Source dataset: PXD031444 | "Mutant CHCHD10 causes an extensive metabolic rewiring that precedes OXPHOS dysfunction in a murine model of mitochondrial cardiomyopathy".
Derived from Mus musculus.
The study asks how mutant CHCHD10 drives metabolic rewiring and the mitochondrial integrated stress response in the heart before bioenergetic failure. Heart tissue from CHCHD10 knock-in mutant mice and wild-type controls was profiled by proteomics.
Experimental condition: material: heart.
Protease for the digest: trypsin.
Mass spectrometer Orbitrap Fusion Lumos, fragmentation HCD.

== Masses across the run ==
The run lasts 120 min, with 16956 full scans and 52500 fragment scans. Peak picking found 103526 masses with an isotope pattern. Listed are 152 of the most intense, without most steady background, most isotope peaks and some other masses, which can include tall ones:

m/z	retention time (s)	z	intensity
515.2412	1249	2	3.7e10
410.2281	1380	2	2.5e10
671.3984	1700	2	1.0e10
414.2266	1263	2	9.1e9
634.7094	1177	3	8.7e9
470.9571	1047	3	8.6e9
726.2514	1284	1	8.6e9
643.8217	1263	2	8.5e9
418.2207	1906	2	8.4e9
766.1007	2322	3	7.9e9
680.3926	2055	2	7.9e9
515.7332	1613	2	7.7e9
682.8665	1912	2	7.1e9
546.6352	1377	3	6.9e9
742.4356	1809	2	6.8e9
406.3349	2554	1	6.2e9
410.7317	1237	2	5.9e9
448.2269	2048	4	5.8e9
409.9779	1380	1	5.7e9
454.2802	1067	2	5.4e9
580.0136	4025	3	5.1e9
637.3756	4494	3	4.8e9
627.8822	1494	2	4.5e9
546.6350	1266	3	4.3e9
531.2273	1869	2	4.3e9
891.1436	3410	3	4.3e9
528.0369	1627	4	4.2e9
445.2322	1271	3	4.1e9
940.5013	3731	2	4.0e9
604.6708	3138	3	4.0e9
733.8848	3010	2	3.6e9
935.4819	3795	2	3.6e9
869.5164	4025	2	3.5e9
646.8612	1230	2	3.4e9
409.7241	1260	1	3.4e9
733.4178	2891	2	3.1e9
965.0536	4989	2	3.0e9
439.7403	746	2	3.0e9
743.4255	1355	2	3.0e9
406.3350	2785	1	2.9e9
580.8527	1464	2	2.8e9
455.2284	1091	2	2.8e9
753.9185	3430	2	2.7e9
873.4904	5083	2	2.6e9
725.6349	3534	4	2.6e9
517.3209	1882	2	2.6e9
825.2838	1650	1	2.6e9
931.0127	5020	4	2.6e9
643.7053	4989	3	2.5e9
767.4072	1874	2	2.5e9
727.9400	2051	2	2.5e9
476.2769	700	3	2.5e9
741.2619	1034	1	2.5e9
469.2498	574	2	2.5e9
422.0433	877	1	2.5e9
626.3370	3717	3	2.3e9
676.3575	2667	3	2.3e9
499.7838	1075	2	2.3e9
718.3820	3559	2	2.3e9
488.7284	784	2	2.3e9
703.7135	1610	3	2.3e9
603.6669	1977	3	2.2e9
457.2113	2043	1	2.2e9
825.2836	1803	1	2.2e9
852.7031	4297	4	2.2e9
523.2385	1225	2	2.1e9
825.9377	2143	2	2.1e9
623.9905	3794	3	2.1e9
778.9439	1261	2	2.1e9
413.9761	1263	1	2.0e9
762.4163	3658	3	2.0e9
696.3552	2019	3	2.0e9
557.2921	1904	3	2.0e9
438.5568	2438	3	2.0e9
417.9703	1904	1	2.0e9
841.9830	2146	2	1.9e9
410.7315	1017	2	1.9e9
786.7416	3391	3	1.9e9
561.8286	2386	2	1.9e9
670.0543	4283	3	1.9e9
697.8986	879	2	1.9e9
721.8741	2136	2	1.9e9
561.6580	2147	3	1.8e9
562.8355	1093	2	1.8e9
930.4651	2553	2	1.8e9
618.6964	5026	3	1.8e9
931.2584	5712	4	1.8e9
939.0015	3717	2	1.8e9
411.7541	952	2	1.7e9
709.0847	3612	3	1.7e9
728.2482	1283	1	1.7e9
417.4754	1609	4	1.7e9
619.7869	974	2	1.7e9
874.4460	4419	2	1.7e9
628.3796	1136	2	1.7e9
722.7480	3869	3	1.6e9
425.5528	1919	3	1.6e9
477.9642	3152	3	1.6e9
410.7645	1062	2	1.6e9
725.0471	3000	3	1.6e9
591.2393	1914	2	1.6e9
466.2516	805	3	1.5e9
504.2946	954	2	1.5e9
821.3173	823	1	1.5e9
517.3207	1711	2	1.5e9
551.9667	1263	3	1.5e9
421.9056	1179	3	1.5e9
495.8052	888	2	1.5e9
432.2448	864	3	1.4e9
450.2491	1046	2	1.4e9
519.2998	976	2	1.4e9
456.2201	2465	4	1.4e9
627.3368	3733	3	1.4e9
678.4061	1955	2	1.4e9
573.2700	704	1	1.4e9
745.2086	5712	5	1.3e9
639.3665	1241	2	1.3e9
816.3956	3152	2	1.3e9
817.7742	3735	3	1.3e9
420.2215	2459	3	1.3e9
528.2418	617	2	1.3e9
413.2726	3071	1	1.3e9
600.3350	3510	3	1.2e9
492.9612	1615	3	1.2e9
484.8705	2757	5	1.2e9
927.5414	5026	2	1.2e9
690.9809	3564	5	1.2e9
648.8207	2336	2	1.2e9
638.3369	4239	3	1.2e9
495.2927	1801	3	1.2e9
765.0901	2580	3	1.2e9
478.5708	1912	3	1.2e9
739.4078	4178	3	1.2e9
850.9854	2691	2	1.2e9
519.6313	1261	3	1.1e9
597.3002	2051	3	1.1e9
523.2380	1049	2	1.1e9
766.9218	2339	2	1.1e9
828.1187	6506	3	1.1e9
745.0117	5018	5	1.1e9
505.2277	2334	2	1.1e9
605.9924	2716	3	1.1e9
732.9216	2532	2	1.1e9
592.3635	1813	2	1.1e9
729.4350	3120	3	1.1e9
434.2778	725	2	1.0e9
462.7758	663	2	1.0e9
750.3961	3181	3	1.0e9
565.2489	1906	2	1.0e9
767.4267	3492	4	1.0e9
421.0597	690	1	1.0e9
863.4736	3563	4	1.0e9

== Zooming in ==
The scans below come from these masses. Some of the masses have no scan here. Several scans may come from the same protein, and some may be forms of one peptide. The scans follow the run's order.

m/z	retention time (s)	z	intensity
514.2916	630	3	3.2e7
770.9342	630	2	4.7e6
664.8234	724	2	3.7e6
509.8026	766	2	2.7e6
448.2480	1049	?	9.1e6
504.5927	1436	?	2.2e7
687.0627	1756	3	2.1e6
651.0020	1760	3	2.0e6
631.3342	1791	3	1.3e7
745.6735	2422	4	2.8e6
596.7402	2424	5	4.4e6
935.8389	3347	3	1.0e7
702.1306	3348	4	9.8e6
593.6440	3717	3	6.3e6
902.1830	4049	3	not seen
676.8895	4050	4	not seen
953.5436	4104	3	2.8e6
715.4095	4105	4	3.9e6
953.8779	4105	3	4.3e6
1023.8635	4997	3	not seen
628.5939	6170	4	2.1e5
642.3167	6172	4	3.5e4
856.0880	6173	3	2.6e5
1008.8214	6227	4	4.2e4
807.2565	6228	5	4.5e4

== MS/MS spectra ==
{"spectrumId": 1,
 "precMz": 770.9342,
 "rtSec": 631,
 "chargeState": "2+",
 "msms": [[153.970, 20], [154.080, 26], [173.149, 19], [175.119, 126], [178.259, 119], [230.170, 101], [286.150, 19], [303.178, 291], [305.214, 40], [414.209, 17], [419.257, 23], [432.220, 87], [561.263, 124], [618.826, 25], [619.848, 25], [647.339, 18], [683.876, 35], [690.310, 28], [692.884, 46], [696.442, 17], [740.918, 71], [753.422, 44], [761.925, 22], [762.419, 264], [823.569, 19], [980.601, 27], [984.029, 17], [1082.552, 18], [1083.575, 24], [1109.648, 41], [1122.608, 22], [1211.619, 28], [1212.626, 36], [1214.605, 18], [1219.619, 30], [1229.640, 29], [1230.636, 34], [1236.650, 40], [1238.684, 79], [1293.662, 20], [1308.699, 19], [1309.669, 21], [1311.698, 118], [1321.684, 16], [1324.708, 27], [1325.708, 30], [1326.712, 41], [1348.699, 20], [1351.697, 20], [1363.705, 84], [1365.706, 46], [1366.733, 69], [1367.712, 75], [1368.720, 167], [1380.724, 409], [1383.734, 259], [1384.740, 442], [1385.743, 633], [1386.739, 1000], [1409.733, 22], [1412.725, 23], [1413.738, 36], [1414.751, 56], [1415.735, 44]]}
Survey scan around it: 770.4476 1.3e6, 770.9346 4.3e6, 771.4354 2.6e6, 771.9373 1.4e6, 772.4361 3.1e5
Match: (tmtpro)-NK(tmtpro)EEEQR 99%
Source protein: Optic atrophy 3 protein homolog (Opa3, Q505D7)
Peak annotations: y1 at 175.119, y2 at 303.178, y3 at 432.220, y4 at 561.263, y5 at 690.310, y6 at 1122.608, b1 at 419.257, b3 at 980.601, b4 at 1109.648, b5 at 1238.684, b5++ at 619.848, b6++ at 683.876, y2-NH3 at 286.150, y3-H2O at 414.209, a2 at 823.569, precursor-H2O++ at 761.925, precursor-NH3++ at 762.419, intact tag at 305.214

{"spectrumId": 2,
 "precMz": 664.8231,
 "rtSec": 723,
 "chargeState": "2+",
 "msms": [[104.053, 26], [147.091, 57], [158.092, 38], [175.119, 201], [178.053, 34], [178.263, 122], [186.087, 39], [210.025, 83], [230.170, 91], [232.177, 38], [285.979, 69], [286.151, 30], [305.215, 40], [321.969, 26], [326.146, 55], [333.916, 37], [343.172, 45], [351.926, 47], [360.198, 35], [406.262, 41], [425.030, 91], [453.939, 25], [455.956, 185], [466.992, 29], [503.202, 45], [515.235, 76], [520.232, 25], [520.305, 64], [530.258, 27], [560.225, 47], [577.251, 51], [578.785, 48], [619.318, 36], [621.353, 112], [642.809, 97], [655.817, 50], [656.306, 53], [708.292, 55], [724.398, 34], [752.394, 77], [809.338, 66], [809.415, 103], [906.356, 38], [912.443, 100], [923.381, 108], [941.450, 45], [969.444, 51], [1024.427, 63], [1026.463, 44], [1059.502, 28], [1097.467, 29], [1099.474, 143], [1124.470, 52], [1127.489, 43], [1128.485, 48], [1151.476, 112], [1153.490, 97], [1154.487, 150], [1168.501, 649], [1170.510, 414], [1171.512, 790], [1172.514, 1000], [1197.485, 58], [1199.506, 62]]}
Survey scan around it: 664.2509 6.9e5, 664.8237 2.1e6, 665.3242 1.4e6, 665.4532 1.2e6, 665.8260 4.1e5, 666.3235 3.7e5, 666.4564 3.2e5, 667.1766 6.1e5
Match: (tmtpro)-TNTMGC(cam)GQR 99%
Source protein: Coagulation factor XII (F12, Q80YC5)
Peak annotations: y1 at 175.119, y3 at 360.198, y4 at 520.232, y5 at 577.251, y6 at 708.292, y7 at 809.338, y8 at 923.381, b1 at 406.262, b2 at 520.305, b3 at 621.353, b4 at 752.394, b5 at 809.415, b6 at 969.444, b7 at 1026.463, y1-NH3 at 158.092, y2-NH3 at 286.151, y3-NH3 at 343.172, y4-NH3 at 503.202, y5-NH3 at 560.225, y8-NH3 at 906.356, a4 at 724.398, a6 at 941.450, precursor-H2O++ at 655.817, precursor-NH3++ at 656.306, immonium M at 104.053, intact tag at 305.215

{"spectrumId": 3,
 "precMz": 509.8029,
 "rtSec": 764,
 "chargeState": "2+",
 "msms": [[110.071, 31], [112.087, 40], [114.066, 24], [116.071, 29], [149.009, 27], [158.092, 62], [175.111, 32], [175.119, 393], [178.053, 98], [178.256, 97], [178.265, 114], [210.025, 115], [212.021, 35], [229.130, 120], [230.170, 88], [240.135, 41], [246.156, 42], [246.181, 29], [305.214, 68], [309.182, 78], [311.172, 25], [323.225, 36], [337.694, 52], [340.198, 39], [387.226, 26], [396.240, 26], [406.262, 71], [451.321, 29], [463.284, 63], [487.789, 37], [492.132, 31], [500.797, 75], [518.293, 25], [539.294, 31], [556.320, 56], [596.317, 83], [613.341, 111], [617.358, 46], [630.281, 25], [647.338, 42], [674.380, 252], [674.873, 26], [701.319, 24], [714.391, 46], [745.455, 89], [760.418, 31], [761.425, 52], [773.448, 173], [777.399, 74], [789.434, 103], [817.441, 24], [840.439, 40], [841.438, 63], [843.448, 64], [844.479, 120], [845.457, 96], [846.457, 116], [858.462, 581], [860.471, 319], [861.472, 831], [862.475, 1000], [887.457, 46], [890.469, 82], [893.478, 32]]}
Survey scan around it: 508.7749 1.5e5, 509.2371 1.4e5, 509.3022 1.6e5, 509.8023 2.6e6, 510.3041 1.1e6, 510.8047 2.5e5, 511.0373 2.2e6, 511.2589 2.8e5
Match: (tmtpro)-TGPGGVAR 99%
Source protein: Coagulation factor XII (F12, Q80YC5)
Peak annotations: y1 at 175.119, y2 at 246.156, y6 at 556.320, y7 at 613.341, b1 at 406.262, b2 at 463.284, b4 at 617.358, b5 at 674.380, b6 at 773.448, b7 at 844.479, y1-NH3 at 158.092, y2-NH3 at 229.130, y6-NH3 at 539.294, y7-NH3 at 596.317, a6 at 745.455, precursor-H2O++ at 500.797, PGGV internal at 311.172, immonium R-NH3 at 112.087, intact tag at 305.214

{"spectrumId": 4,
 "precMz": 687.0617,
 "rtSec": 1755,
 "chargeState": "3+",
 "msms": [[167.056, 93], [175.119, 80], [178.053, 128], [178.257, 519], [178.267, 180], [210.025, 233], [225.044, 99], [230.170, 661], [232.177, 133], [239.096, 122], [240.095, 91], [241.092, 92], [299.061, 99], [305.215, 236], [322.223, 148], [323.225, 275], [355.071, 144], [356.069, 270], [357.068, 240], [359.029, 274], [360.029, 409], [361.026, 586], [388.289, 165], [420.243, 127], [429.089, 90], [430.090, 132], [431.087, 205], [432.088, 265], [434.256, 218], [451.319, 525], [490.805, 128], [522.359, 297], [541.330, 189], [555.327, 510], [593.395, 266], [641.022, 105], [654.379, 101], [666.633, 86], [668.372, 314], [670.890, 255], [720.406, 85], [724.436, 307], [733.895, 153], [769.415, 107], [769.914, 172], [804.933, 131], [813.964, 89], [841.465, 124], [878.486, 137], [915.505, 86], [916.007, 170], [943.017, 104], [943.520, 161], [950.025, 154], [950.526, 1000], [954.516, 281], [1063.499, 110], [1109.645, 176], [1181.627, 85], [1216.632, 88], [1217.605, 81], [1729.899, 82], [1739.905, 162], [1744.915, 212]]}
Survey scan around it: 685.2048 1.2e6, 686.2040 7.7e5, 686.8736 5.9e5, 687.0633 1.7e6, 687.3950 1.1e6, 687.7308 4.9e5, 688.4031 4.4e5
Match: (tmtpro)-EK(tmtpro)NEPEMAAK(tmtpro) 99%
Source protein: Alpha-2-macroglobulin receptor-associated protein (Lrpap1, P55302)
Peak annotations: y1 at 451.319, y2 at 522.359, y3 at 593.395, y4 at 724.436, y6 at 950.526, b1 at 434.256, b3++ at 490.805, b4 at 1109.645, b4++ at 555.327, b6++ at 668.372, b7++ at 733.895, b8++ at 769.415, b9++ at 804.933, intact tag at 305.215, b8++ M+1 at 769.914

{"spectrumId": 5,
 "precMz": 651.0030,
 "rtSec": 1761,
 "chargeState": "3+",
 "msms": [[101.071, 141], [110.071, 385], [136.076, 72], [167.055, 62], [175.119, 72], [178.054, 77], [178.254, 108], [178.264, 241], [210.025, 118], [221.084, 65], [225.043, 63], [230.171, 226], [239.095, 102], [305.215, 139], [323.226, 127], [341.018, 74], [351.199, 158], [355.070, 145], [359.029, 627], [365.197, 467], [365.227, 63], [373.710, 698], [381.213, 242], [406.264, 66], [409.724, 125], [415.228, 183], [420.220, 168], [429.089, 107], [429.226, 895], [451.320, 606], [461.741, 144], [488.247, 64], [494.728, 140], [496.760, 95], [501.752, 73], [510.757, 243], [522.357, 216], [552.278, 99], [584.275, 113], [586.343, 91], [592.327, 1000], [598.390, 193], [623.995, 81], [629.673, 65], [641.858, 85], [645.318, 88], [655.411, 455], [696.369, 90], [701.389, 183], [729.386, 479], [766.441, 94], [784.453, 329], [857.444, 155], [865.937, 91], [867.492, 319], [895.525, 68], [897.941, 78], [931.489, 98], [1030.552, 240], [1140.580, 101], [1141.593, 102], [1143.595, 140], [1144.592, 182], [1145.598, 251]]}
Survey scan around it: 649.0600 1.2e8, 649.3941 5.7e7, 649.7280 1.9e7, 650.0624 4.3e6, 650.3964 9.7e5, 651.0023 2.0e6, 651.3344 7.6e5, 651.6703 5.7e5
Match: (tmtpro)-TADHQYM(ox)EGFK(tmtpro) 99%
Source protein: Hsp90 co-chaperone Cdc37 (Cdc37, Q61081)
Peak annotations: y1 at 451.320, y2 at 598.390, y3 at 655.411, y4 at 784.453, y5 at 931.489, b1 at 406.264, b3 at 592.327, b4 at 729.386, b4++ at 365.197, b5 at 857.444, b5++ at 429.226, b6++ at 510.757, b7++ at 584.275, y4-H2O at 766.441, y5-CH4SO at 867.492, y6-CH4SO at 1030.552, b5-H2O++ at 420.220, b6-H2O++ at 501.752, a4 at 701.389, precursor-CH4SO+++ at 629.673, immonium Q at 101.071, immonium H at 110.071, immonium Y at 136.076, intact tag at 305.215

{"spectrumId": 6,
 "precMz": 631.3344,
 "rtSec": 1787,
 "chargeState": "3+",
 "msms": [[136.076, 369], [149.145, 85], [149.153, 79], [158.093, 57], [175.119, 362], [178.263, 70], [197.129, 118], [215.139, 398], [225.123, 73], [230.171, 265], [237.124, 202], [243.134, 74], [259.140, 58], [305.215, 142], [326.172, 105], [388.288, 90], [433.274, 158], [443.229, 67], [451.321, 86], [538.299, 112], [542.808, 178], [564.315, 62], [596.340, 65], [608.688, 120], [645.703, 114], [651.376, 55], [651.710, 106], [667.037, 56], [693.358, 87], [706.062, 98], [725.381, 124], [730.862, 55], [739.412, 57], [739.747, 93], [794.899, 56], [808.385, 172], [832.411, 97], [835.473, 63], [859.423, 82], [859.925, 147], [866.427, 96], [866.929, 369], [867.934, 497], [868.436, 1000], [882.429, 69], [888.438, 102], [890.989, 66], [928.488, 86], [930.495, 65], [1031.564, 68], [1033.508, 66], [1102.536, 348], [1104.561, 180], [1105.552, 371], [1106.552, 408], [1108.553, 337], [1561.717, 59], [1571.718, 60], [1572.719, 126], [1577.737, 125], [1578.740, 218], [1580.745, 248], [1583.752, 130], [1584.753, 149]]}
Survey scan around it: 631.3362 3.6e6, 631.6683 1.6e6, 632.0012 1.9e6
Match: (tmtpro)-QMEDEK(tmtpro)NSFR 90%
Source protein: Myosin-9 (Myh9, Q8VDD5)
Peak annotations: y1 at 175.119, y6++ at 542.808, b1 at 433.274, b2 at 564.315, b3 at 693.358, b4 at 808.385, y1-NH3 at 158.093, intact tag at 305.215

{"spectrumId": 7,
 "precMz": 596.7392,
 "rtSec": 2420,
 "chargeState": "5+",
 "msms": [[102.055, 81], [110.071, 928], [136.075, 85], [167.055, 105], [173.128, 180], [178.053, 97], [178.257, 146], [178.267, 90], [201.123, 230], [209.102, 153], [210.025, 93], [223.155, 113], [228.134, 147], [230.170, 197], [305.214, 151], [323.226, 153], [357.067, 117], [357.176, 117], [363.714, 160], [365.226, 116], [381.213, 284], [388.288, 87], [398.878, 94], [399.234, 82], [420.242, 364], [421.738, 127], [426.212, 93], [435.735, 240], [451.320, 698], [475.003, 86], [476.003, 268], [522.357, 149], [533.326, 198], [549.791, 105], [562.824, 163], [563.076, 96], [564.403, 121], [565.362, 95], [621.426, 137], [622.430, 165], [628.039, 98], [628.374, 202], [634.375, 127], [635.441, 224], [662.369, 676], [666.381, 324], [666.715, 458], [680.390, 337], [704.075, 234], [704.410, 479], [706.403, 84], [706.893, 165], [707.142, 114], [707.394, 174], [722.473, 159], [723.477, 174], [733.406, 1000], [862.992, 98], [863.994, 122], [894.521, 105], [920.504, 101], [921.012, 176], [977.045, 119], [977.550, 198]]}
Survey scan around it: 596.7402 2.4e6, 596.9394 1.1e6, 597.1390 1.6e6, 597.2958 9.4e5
Match: (tmtpro)-DLEAHIDTANK(tmtpro)NREEAIK(tmtpro) 99%
Source protein: Myosin-9 (Myh9, Q8VDD5)
Peak annotations: y1 at 451.320, y2 at 564.403, y3 at 635.441, y11+++ at 628.039, y12+++ at 666.381, y13+++ at 704.075, b1 at 420.242, b2 at 533.326, b3 at 662.369, b4 at 733.406, b5++ at 435.735, b7++ at 549.791, a3 at 634.375, AH internal at 209.102, immonium E at 102.055, immonium H at 110.071, intact tag at 305.214, y11+++ M+1 at 628.374, y12+++ M+1 at 666.715, y13+++ M+1 at 704.410

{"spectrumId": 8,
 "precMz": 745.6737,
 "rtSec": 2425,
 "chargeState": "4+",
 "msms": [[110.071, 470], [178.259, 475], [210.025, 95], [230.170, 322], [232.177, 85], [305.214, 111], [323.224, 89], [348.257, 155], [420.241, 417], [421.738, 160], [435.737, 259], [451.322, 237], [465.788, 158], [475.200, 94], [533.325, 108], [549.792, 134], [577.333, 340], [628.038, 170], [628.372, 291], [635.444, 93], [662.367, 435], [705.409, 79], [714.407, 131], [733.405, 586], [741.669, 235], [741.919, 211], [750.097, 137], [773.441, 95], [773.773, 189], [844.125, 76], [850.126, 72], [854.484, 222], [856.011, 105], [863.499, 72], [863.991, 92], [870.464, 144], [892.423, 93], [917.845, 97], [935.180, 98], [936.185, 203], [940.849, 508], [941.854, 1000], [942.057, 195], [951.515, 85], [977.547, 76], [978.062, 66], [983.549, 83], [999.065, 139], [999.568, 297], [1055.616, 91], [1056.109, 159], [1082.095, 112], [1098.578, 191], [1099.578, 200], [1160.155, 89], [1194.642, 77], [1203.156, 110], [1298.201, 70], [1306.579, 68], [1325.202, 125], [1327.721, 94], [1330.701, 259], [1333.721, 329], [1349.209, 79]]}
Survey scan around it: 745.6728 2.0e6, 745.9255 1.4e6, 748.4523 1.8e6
Same neutral mass as scan 7, in a different charge state and at about the same time. The peaks in common include scan 7's b2, b3, b4, b5++, b7++, y1, y3 and y11+++.
Match: (tmtpro)-DLEAHIDTANK(tmtpro)NREEAIK(tmtpro) 99%
Source protein: Myosin-9 (Myh9, Q8VDD5)
Peak annotations: y1 at 451.322, y3 at 635.444, y11+++ at 628.038, y12++ at 999.065, y13++ at 1055.616, y15+++ at 773.441, b1 at 420.241, b2 at 533.325, b3 at 662.367, b4 at 733.405, b5 at 870.464, b5++ at 435.737, b6 at 983.549, b7 at 1098.578, b7++ at 549.792, a4 at 705.409, immonium H at 110.071, intact tag at 305.214, y11+++ M+1 at 628.372, y15+++ M+1 at 773.773, y12++ M+1 at 999.568, y13++ M+1 at 1056.109, b7 M+1 at 1099.578

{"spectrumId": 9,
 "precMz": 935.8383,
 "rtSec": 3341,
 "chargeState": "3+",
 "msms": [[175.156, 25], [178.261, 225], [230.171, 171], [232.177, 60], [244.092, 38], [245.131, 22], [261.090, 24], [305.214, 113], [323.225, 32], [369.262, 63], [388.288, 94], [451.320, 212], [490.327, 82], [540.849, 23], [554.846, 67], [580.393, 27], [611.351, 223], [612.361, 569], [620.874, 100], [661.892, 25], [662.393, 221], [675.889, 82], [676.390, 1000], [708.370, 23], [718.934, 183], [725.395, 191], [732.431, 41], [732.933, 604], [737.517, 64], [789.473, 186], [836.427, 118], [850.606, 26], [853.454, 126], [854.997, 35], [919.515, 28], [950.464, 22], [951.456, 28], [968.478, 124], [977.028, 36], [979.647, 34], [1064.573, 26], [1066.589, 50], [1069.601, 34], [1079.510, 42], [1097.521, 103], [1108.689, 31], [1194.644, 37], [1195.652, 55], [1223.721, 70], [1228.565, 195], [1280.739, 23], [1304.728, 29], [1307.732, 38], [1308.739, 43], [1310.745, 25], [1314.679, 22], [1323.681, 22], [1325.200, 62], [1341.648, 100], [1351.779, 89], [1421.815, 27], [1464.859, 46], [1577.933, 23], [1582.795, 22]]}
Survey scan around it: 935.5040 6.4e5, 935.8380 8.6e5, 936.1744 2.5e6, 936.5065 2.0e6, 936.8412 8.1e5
Match: (tmtpro)-K(tmtpro)LEEDQIIMEDQNC(cam)K(tmtpro) 99%
Source protein: Myosin-9 (Myh9, Q8VDD5)
Peak annotations: y1 at 451.320, y2 at 611.351, y3 at 725.395, y4 at 853.454, y5 at 968.478, y6 at 1097.521, y7 at 1228.565, y8 at 1341.648, y10 at 1582.795, b1 at 737.517, b1++ at 369.262, b2 at 850.606, b3 at 979.647, b3++ at 490.327, b4 at 1108.689, b4++ at 554.846, b5 at 1223.721, b5++ at 612.361, b6 at 1351.779, b6++ at 676.390, b7 at 1464.859, b7++ at 732.933, b8 at 1577.933, b8++ at 789.473, b9++ at 854.997, b10++ at 919.515, b11++ at 977.028, y3-NH3 at 708.370, y4-NH3 at 836.427, y5-H2O at 950.464, y5-NH3 at 951.456, y6-H2O at 1079.510, DQ internal at 244.092, IM internal at 245.131, ME internal at 261.090, intact tag at 305.214

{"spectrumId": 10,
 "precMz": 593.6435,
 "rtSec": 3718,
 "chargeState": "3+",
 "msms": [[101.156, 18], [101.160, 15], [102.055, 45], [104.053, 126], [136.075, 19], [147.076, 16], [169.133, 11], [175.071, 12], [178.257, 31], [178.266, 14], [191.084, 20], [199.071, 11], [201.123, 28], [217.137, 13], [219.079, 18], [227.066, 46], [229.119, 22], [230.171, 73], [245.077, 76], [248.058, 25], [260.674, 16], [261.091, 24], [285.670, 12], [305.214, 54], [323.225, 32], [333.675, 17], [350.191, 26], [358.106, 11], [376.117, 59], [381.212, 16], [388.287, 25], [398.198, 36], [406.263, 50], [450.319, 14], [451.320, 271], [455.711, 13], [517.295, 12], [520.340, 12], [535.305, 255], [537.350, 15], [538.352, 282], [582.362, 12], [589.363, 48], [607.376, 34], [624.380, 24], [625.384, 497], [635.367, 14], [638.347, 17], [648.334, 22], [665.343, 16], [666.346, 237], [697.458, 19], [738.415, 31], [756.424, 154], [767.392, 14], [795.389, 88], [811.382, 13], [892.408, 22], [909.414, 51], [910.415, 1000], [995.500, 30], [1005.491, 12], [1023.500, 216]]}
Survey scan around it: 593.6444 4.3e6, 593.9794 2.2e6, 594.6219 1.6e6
Match: (tmtpro)-TEMEDLMSSK(tmtpro) 99%
Source protein: Myosin-9 (Myh9, Q8VDD5)
Peak annotations: y1 at 451.320, y2 at 538.352, y3 at 625.384, y4 at 756.424, b1 at 406.263, b2 at 535.305, b3 at 666.346, b4 at 795.389, b5 at 910.415, b6 at 1023.500, y2-H2O at 520.340, y2-H2O++ at 260.674, y3-H2O at 607.376, y4-H2O at 738.415, b2-H2O at 517.295, b3-H2O at 648.334, b5-H2O at 892.408, b6-H2O at 1005.491, a3 at 638.347, a4 at 767.392, a6 at 995.500, SS-CO internal at 147.076, SS internal at 175.071, MS-CO internal at 191.084, DL-CO internal at 201.123, MS internal at 219.079, ED-H2O internal at 227.066, DL internal at 229.119, ED internal at 245.077, EM internal at 261.091, MED-H2O internal at 358.106, MED internal at 376.117, immonium E at 102.055, immonium M at 104.053, intact tag at 305.214

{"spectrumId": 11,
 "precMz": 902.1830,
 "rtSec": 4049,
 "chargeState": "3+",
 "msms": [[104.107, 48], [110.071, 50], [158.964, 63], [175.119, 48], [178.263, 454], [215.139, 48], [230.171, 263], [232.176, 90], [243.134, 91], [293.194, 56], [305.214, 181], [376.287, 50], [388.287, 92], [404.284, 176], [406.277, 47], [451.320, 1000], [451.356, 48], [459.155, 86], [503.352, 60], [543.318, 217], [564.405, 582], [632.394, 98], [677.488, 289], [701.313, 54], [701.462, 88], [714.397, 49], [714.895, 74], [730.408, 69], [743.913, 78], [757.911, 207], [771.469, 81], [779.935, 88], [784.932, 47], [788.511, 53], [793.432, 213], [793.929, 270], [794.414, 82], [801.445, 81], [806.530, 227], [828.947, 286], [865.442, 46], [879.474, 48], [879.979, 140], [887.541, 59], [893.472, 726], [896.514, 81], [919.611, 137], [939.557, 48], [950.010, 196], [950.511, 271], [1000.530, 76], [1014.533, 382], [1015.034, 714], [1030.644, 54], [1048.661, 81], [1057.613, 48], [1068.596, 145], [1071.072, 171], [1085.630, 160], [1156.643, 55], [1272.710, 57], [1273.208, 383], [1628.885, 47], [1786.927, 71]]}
Match: (tmtpro)-VVERPAEPGTSSAAELELLK(tmtpro) 99%
Source protein: Xaa-Arg dipeptidase (Pm20d2, A3KG59)
Peak annotations: y1 at 451.320, y2 at 564.405, y3 at 677.488, y4 at 806.530, y5 at 919.611, y6 at 1048.661, b1 at 404.284, b2 at 503.352, b3 at 632.394, b7 at 1085.630, b7++ at 543.318, b11++ at 714.397, b12++ at 757.911, b13++ at 793.432, b14++ at 828.947, b15++ at 893.472, b16++ at 950.010, b17++ at 1014.533, b18++ at 1071.072, y6-H2O at 1030.644, y16-NH3++ at 950.511, b4-NH3 at 771.469, b6-NH3 at 939.557, b7-NH3 at 1068.596, a1 at 376.287, precursor-NH3+++ at 896.514, EL-CO internal at 215.139, EL internal at 243.134, intact tag at 305.214, b11++ M+1 at 714.895, b13++ M+1 at 793.929, b17++ M+1 at 1015.034

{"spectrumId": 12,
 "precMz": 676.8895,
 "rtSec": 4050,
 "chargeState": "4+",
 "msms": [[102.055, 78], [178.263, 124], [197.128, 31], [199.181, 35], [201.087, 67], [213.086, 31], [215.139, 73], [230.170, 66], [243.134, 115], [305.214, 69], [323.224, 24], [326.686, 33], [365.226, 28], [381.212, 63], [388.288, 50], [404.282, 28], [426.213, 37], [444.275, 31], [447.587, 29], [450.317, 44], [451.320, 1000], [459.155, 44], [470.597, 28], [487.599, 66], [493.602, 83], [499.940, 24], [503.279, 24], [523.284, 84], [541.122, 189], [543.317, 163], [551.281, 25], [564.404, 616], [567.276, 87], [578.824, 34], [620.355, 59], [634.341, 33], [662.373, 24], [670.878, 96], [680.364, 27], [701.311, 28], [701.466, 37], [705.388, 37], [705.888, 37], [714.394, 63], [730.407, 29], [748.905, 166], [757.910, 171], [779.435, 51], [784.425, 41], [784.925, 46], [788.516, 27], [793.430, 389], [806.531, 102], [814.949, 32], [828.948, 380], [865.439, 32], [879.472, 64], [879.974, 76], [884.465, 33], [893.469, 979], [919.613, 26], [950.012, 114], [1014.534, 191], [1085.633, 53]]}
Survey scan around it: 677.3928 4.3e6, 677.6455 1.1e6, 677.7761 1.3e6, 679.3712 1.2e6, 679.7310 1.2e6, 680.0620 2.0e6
The same neutral mass as scan 11, at another charge and at about the same time. Recurring here: that scan's b14++, b15++, b16++, b17++, y1, y2, y4 and y5.
Match: (tmtpro)-VVERPAEPGTSSAAELELLK(tmtpro) 99%
Source protein: Xaa-Arg dipeptidase (Pm20d2, A3KG59)
Peak annotations: y1 at 451.320, y2 at 564.404, y4 at 806.531, y5 at 919.613, b1 at 404.282, b7 at 1085.633, b7++ at 543.317, b9++ at 620.355, b10++ at 670.878, b11++ at 714.394, b12++ at 757.910, b13++ at 793.430, b14++ at 828.948, b15++ at 893.469, b16++ at 950.012, b17++ at 1014.534, y4-H2O at 788.516, b11-H2O++ at 705.388, b11-NH3++ at 705.888, b12-H2O++ at 748.905, b13-H2O++ at 784.425, b15-H2O++ at 884.465, AE internal at 201.087, EL-CO internal at 215.139, EL internal at 243.134, immonium E at 102.055, intact tag at 305.214, b13-H2O++ M+1 at 784.925

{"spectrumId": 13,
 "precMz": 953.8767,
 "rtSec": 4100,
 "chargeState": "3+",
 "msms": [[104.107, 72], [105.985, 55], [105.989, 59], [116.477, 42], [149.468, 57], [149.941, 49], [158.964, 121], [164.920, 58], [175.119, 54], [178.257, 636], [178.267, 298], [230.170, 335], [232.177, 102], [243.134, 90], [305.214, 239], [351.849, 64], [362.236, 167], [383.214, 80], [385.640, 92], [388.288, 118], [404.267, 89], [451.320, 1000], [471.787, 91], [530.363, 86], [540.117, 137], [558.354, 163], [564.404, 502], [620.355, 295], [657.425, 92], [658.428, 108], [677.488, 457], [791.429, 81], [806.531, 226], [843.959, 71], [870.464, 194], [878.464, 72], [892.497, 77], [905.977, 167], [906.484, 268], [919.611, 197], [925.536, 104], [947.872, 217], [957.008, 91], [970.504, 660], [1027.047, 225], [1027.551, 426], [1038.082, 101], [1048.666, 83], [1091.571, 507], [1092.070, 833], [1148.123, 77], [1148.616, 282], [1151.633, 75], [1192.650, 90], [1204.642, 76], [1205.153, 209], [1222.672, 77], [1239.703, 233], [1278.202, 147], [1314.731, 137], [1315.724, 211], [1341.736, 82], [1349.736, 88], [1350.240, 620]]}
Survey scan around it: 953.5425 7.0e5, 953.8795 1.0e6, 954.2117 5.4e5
Match: (tmtpro)-GPVVERPAEPGTSSAAELELLK(tmtpro) isolated at M+1 99%
Source protein: Xaa-Arg dipeptidase (Pm20d2, A3KG59)
Peak annotations: y1 at 451.320, y2 at 564.404, y3 at 677.488, y4 at 806.531, y5 at 919.611, y6 at 1048.666, b1 at 362.236, b3 at 558.354, b4 at 657.425, b6++ at 471.787, b9 at 1239.703, b9++ at 620.355, b13++ at 791.429, b15++ at 870.464, b16++ at 905.977, b17++ at 970.504, b18++ at 1027.047, b19++ at 1091.571, b20++ at 1148.123, b21++ at 1204.642, b6-NH3 at 925.536, b9-NH3 at 1222.672, a3 at 530.363, precursor-NH3+++ at 947.872, EL internal at 243.134, intact tag at 305.214, b4 M+1 at 658.428, b16++ M+1 at 906.484, b18++ M+1 at 1027.551, b19++ M+1 at 1092.070, b20++ M+1 at 1148.616, b21++ M+1 at 1205.153

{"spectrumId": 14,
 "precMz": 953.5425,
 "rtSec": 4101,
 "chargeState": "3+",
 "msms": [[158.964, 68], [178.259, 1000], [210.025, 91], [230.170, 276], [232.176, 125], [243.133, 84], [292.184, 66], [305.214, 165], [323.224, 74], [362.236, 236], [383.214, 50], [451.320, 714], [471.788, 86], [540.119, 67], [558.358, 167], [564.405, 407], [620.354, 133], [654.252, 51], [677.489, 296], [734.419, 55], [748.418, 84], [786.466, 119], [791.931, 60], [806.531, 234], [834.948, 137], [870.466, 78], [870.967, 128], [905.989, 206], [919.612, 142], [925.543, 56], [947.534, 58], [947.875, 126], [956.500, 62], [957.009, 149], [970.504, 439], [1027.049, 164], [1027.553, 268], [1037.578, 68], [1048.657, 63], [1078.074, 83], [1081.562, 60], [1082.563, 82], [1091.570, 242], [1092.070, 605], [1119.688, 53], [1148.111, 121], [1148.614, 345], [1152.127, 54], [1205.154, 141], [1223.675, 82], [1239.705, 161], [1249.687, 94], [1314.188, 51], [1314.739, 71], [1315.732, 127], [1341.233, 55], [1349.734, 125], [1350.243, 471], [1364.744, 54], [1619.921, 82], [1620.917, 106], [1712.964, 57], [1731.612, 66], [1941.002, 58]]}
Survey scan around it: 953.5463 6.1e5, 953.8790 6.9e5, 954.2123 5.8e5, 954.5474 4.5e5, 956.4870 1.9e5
Compared with scan 12, this peptide measures about 154.08 Da heavier. The peaks in common include scan 12's y1, y2, y4 and y5. Moved by the same mass, divided by the ion's charge: scan 12's b1 to 558.358 (b3 here), b7 to 1239.705 (b9 here), b7++ to 620.354 (b9++ here), b12++ to 834.948 (b14++ here), b13++ to 870.466 (b15++ here).
Match: (tmtpro)-GPVVERPAEPGTSSAAELELLK(tmtpro) 99%
Source protein: Xaa-Arg dipeptidase (Pm20d2, A3KG59)
Peak annotations: y1 at 451.320, y2 at 564.405, y3 at 677.489, y4 at 806.531, y5 at 919.612, y6 at 1048.657, y7 at 1119.688, y13 at 1619.921, b1 at 362.236, b3 at 558.358, b5 at 786.466, b6++ at 471.788, b9 at 1239.705, b9++ at 620.354, b14++ at 834.948, b15++ at 870.466, b16++ at 905.989, b17++ at 970.504, b18++ at 1027.049, b19++ at 1091.570, b20++ at 1148.111, b6-NH3 at 925.543, b19-H2O++ at 1082.563, precursor-H2O+++ at 947.534, precursor-NH3+++ at 947.875, EL internal at 243.133, intact tag at 305.214, b15++ M+1 at 870.967, b18++ M+1 at 1027.553, b19++ M+1 at 1092.070, y13 M+1 at 1620.917

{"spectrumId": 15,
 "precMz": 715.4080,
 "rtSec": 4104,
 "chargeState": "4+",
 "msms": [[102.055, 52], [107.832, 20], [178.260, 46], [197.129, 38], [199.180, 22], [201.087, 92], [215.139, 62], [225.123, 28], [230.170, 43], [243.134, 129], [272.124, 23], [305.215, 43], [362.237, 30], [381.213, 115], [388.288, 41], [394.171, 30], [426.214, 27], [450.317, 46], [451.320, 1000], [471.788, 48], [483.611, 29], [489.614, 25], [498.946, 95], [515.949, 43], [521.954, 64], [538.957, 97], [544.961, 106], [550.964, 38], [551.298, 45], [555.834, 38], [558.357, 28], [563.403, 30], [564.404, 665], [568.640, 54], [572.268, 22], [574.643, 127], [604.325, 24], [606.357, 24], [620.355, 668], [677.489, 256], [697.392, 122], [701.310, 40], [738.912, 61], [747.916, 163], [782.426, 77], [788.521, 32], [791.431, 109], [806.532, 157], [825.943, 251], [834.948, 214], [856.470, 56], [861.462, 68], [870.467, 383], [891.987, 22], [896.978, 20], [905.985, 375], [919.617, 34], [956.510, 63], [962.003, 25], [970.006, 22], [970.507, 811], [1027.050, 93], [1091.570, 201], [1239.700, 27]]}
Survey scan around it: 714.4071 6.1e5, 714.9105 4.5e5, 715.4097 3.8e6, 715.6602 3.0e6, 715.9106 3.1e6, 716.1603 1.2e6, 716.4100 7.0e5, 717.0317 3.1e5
Same neutral mass as scan 14, in a different charge state and at about the same time. Shared peaks include that scan's b17++, b18++, b19++, y1, y2, y3, y4 and y5.
Match: (tmtpro)-GPVVERPAEPGTSSAAELELLK(tmtpro) 99%
Source protein: Xaa-Arg dipeptidase (Pm20d2, A3KG59)
Peak annotations: y1 at 451.320, y2 at 564.404, y3 at 677.489, y4 at 806.532, y5 at 919.617, b1 at 362.237, b3 at 558.357, b6++ at 471.788, b8++ at 555.834, b9 at 1239.700, b9++ at 620.355, b11++ at 697.392, b12++ at 747.916, b13++ at 791.431, b14++ at 834.948, b15++ at 870.467, b16++ at 905.985, b17++ at 970.507, b18++ at 1027.050, b19++ at 1091.570, y4-H2O at 788.521, b12-H2O++ at 738.912, b13-H2O++ at 782.426, b14-H2O++ at 825.943, b15-H2O++ at 861.462, b16-H2O++ at 896.978, PV internal at 197.129, AE internal at 201.087, EL-CO internal at 215.139, EL-H2O internal at 225.123, EL internal at 243.134, AAE internal at 272.124, immonium E at 102.055, intact tag at 305.215

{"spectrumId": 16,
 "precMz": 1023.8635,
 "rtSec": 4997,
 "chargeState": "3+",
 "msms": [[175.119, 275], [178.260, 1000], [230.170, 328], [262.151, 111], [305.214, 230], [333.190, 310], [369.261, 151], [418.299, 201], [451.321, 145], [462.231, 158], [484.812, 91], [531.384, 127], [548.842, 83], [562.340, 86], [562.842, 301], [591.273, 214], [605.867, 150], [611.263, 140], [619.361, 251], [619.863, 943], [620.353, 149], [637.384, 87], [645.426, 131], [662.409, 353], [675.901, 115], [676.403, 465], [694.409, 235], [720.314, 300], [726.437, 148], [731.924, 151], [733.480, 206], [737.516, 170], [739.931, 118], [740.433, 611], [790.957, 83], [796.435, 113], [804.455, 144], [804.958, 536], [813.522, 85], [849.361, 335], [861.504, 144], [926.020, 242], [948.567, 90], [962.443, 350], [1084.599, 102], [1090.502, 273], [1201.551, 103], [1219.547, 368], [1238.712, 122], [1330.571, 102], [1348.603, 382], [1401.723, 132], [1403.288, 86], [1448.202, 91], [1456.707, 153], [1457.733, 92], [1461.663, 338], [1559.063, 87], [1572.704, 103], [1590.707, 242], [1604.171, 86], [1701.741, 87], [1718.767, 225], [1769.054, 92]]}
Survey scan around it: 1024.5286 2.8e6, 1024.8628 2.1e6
Match: (tmtpro)-K(tmtpro)MQQNIQELEEQLEEEESAR 99%
Source protein: Myosin-9 (Myh9, Q8VDD5)
Peak annotations: y1 at 175.119, y3 at 333.190, y4 at 462.231, y5 at 591.273, y6 at 720.314, y7 at 849.361, y8 at 962.443, y9 at 1090.502, y10 at 1219.547, y11 at 1348.603, y12 at 1461.663, y13 at 1590.707, y14 at 1718.767, b1 at 737.516, b1++ at 369.261, b4++ at 562.842, b5 at 1238.712, b5++ at 619.863, b6++ at 676.403, b7++ at 740.433, b8++ at 804.958, b9++ at 861.504, b10++ at 926.020, y10-H2O at 1201.551, y11-H2O at 1330.571, y13-H2O at 1572.704, y14-NH3 at 1701.741, b7-NH3++ at 731.924, b8-NH3++ at 796.435, intact tag at 305.214

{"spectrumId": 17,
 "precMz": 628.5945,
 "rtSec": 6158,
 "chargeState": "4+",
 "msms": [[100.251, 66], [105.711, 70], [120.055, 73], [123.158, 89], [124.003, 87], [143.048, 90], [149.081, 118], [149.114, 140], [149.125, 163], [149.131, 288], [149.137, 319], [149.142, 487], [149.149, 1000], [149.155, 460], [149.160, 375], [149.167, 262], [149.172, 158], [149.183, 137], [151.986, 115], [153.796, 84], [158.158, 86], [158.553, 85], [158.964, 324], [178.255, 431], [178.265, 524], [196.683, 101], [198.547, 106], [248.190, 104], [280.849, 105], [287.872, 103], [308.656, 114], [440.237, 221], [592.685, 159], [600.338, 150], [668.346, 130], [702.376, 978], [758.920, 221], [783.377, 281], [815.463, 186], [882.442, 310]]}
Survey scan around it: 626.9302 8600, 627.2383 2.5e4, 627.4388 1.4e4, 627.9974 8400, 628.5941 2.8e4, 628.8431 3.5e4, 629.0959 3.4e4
Match: (tmtpro)-TRLQQELDDLLVDLDHQR 90%
Source protein: Myosin-9 (Myh9, Q8VDD5)
Peak annotations: y3 at 440.237, y5 at 668.346, y6 at 783.377, y7 at 882.442, b9++ at 702.376, b10++ at 758.920, b11++ at 815.463

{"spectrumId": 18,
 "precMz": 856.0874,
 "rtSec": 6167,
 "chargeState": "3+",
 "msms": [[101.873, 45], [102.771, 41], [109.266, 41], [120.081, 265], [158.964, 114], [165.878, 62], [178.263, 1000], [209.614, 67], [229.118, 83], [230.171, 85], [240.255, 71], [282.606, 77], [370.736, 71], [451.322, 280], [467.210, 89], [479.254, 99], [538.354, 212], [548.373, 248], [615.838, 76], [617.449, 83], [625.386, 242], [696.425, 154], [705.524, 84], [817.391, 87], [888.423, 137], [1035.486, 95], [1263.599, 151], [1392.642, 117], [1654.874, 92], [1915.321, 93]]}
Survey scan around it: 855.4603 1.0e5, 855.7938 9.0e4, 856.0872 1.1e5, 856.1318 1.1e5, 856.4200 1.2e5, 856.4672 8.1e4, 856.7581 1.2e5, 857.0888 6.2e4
Match: VRGPEYDAFLDEFMEAASSK(tmtpro) 90%
Source protein: NADP-dependent malic enzyme (Me1, P06801)
Peak annotations: y1 at 451.322, y2 at 538.354, y3 at 625.386, y4 at 696.425, b7 at 817.391, b8 at 888.423, b9 at 1035.486, b11 at 1263.599, b12 at 1392.642, b2-NH3++ at 120.081

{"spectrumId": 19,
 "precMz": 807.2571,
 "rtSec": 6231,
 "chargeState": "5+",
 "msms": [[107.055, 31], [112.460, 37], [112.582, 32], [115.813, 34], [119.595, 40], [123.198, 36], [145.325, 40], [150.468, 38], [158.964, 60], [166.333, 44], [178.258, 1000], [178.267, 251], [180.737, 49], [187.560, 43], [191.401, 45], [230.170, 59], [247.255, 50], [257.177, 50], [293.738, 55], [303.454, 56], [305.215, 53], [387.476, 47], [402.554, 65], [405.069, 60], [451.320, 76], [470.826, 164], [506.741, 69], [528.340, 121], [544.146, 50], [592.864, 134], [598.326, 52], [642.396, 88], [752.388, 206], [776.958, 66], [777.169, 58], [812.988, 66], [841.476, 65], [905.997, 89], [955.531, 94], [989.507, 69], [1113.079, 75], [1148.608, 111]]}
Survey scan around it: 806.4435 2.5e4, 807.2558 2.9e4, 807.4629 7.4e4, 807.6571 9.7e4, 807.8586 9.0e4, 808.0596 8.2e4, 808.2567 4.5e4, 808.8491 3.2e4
Match: (tmtpro)-NGFEPASLK(tmtpro)EEVGEEAIVELVENGK(tmtpro)K(tmtpro) 90%
Source protein: Myosin-9 (Myh9, Q8VDD5)
Peak annotations: y1 at 451.320, y3++ at 470.826, b4 at 752.388, b9++ at 776.958, b10++ at 841.476, b11++ at 905.997, b12++ at 955.531, b15++ at 1113.079, b16++ at 1148.608, b7-H2O at 989.507, intact tag at 305.215

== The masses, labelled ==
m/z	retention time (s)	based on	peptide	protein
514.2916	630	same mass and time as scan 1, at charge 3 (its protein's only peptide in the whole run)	(tmtpro)-NK(tmtpro)EEEQR	Opa3 (rests on one peptide)
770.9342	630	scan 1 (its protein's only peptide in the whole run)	(tmtpro)-NK(tmtpro)EEEQR	Opa3 (rests on one peptide)
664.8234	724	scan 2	(tmtpro)-TNTMGC(cam)GQR	F12
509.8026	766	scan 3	(tmtpro)-TGPGGVAR	F12
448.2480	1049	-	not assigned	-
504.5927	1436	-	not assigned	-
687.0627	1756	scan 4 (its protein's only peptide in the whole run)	(tmtpro)-EK(tmtpro)NEPEMAAK(tmtpro)	Lrpap1 (rests on one peptide)
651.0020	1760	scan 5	(tmtpro)-TADHQYM(ox)EGFK(tmtpro)	Cdc37
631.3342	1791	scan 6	(tmtpro)-QMEDEK(tmtpro)NSFR	Myh9
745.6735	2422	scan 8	(tmtpro)-DLEAHIDTANK(tmtpro)NREEAIK(tmtpro)	Myh9
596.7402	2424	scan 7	(tmtpro)-DLEAHIDTANK(tmtpro)NREEAIK(tmtpro)	Myh9
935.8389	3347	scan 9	(tmtpro)-K(tmtpro)LEEDQIIMEDQNC(cam)K(tmtpro)	Myh9
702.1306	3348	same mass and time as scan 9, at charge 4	(tmtpro)-K(tmtpro)LEEDQIIMEDQNC(cam)K(tmtpro)	Myh9
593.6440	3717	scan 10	(tmtpro)-TEMEDLMSSK(tmtpro)	Myh9
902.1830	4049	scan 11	(tmtpro)-VVERPAEPGTSSAAELELLK(tmtpro)	Pm20d2
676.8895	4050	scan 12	(tmtpro)-VVERPAEPGTSSAAELELLK(tmtpro)	Pm20d2
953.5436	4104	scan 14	(tmtpro)-GPVVERPAEPGTSSAAELELLK(tmtpro)	Pm20d2
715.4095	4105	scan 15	(tmtpro)-GPVVERPAEPGTSSAAELELLK(tmtpro)	Pm20d2
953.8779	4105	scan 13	(tmtpro)-GPVVERPAEPGTSSAAELELLK(tmtpro) isolated at M+1	Pm20d2
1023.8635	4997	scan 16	(tmtpro)-K(tmtpro)MQQNIQELEEQLEEEESAR	Myh9
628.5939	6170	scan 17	(tmtpro)-TRLQQELDDLLVDLDHQR	Myh9
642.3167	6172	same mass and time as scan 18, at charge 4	VRGPEYDAFLDEFMEAASSK(tmtpro)	Me1
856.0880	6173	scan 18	VRGPEYDAFLDEFMEAASSK(tmtpro)	Me1
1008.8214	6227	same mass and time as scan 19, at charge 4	(tmtpro)-NGFEPASLK(tmtpro)EEVGEEAIVELVENGK(tmtpro)K(tmtpro)	Myh9
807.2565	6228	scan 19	(tmtpro)-NGFEPASLK(tmtpro)EEVGEEAIVELVENGK(tmtpro)K(tmtpro)	Myh9

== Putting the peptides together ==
- Scans 2 and 3: 2 peptides of Coagulation factor XII (F12, Q80YC5). These scans cover residues 153-160 and 336-344 of its 597 residues.
- Scans 6, 7, 8, 9, 10, 16, 17 and 19: 7 peptides of Myosin-9 (Myh9, Q8VDD5). These scans cover residues 39-64, 940-959, 975-989, 1333-1342, 1416-1433, 1504-1513 and 1621-1638 of its 1960 residues.
- Scans 11, 12, 13, 14 and 15: 2 peptides of Xaa-Arg dipeptidase (Pm20d2, A3KG59). These scans cover residues 2-23 of its 431 residues.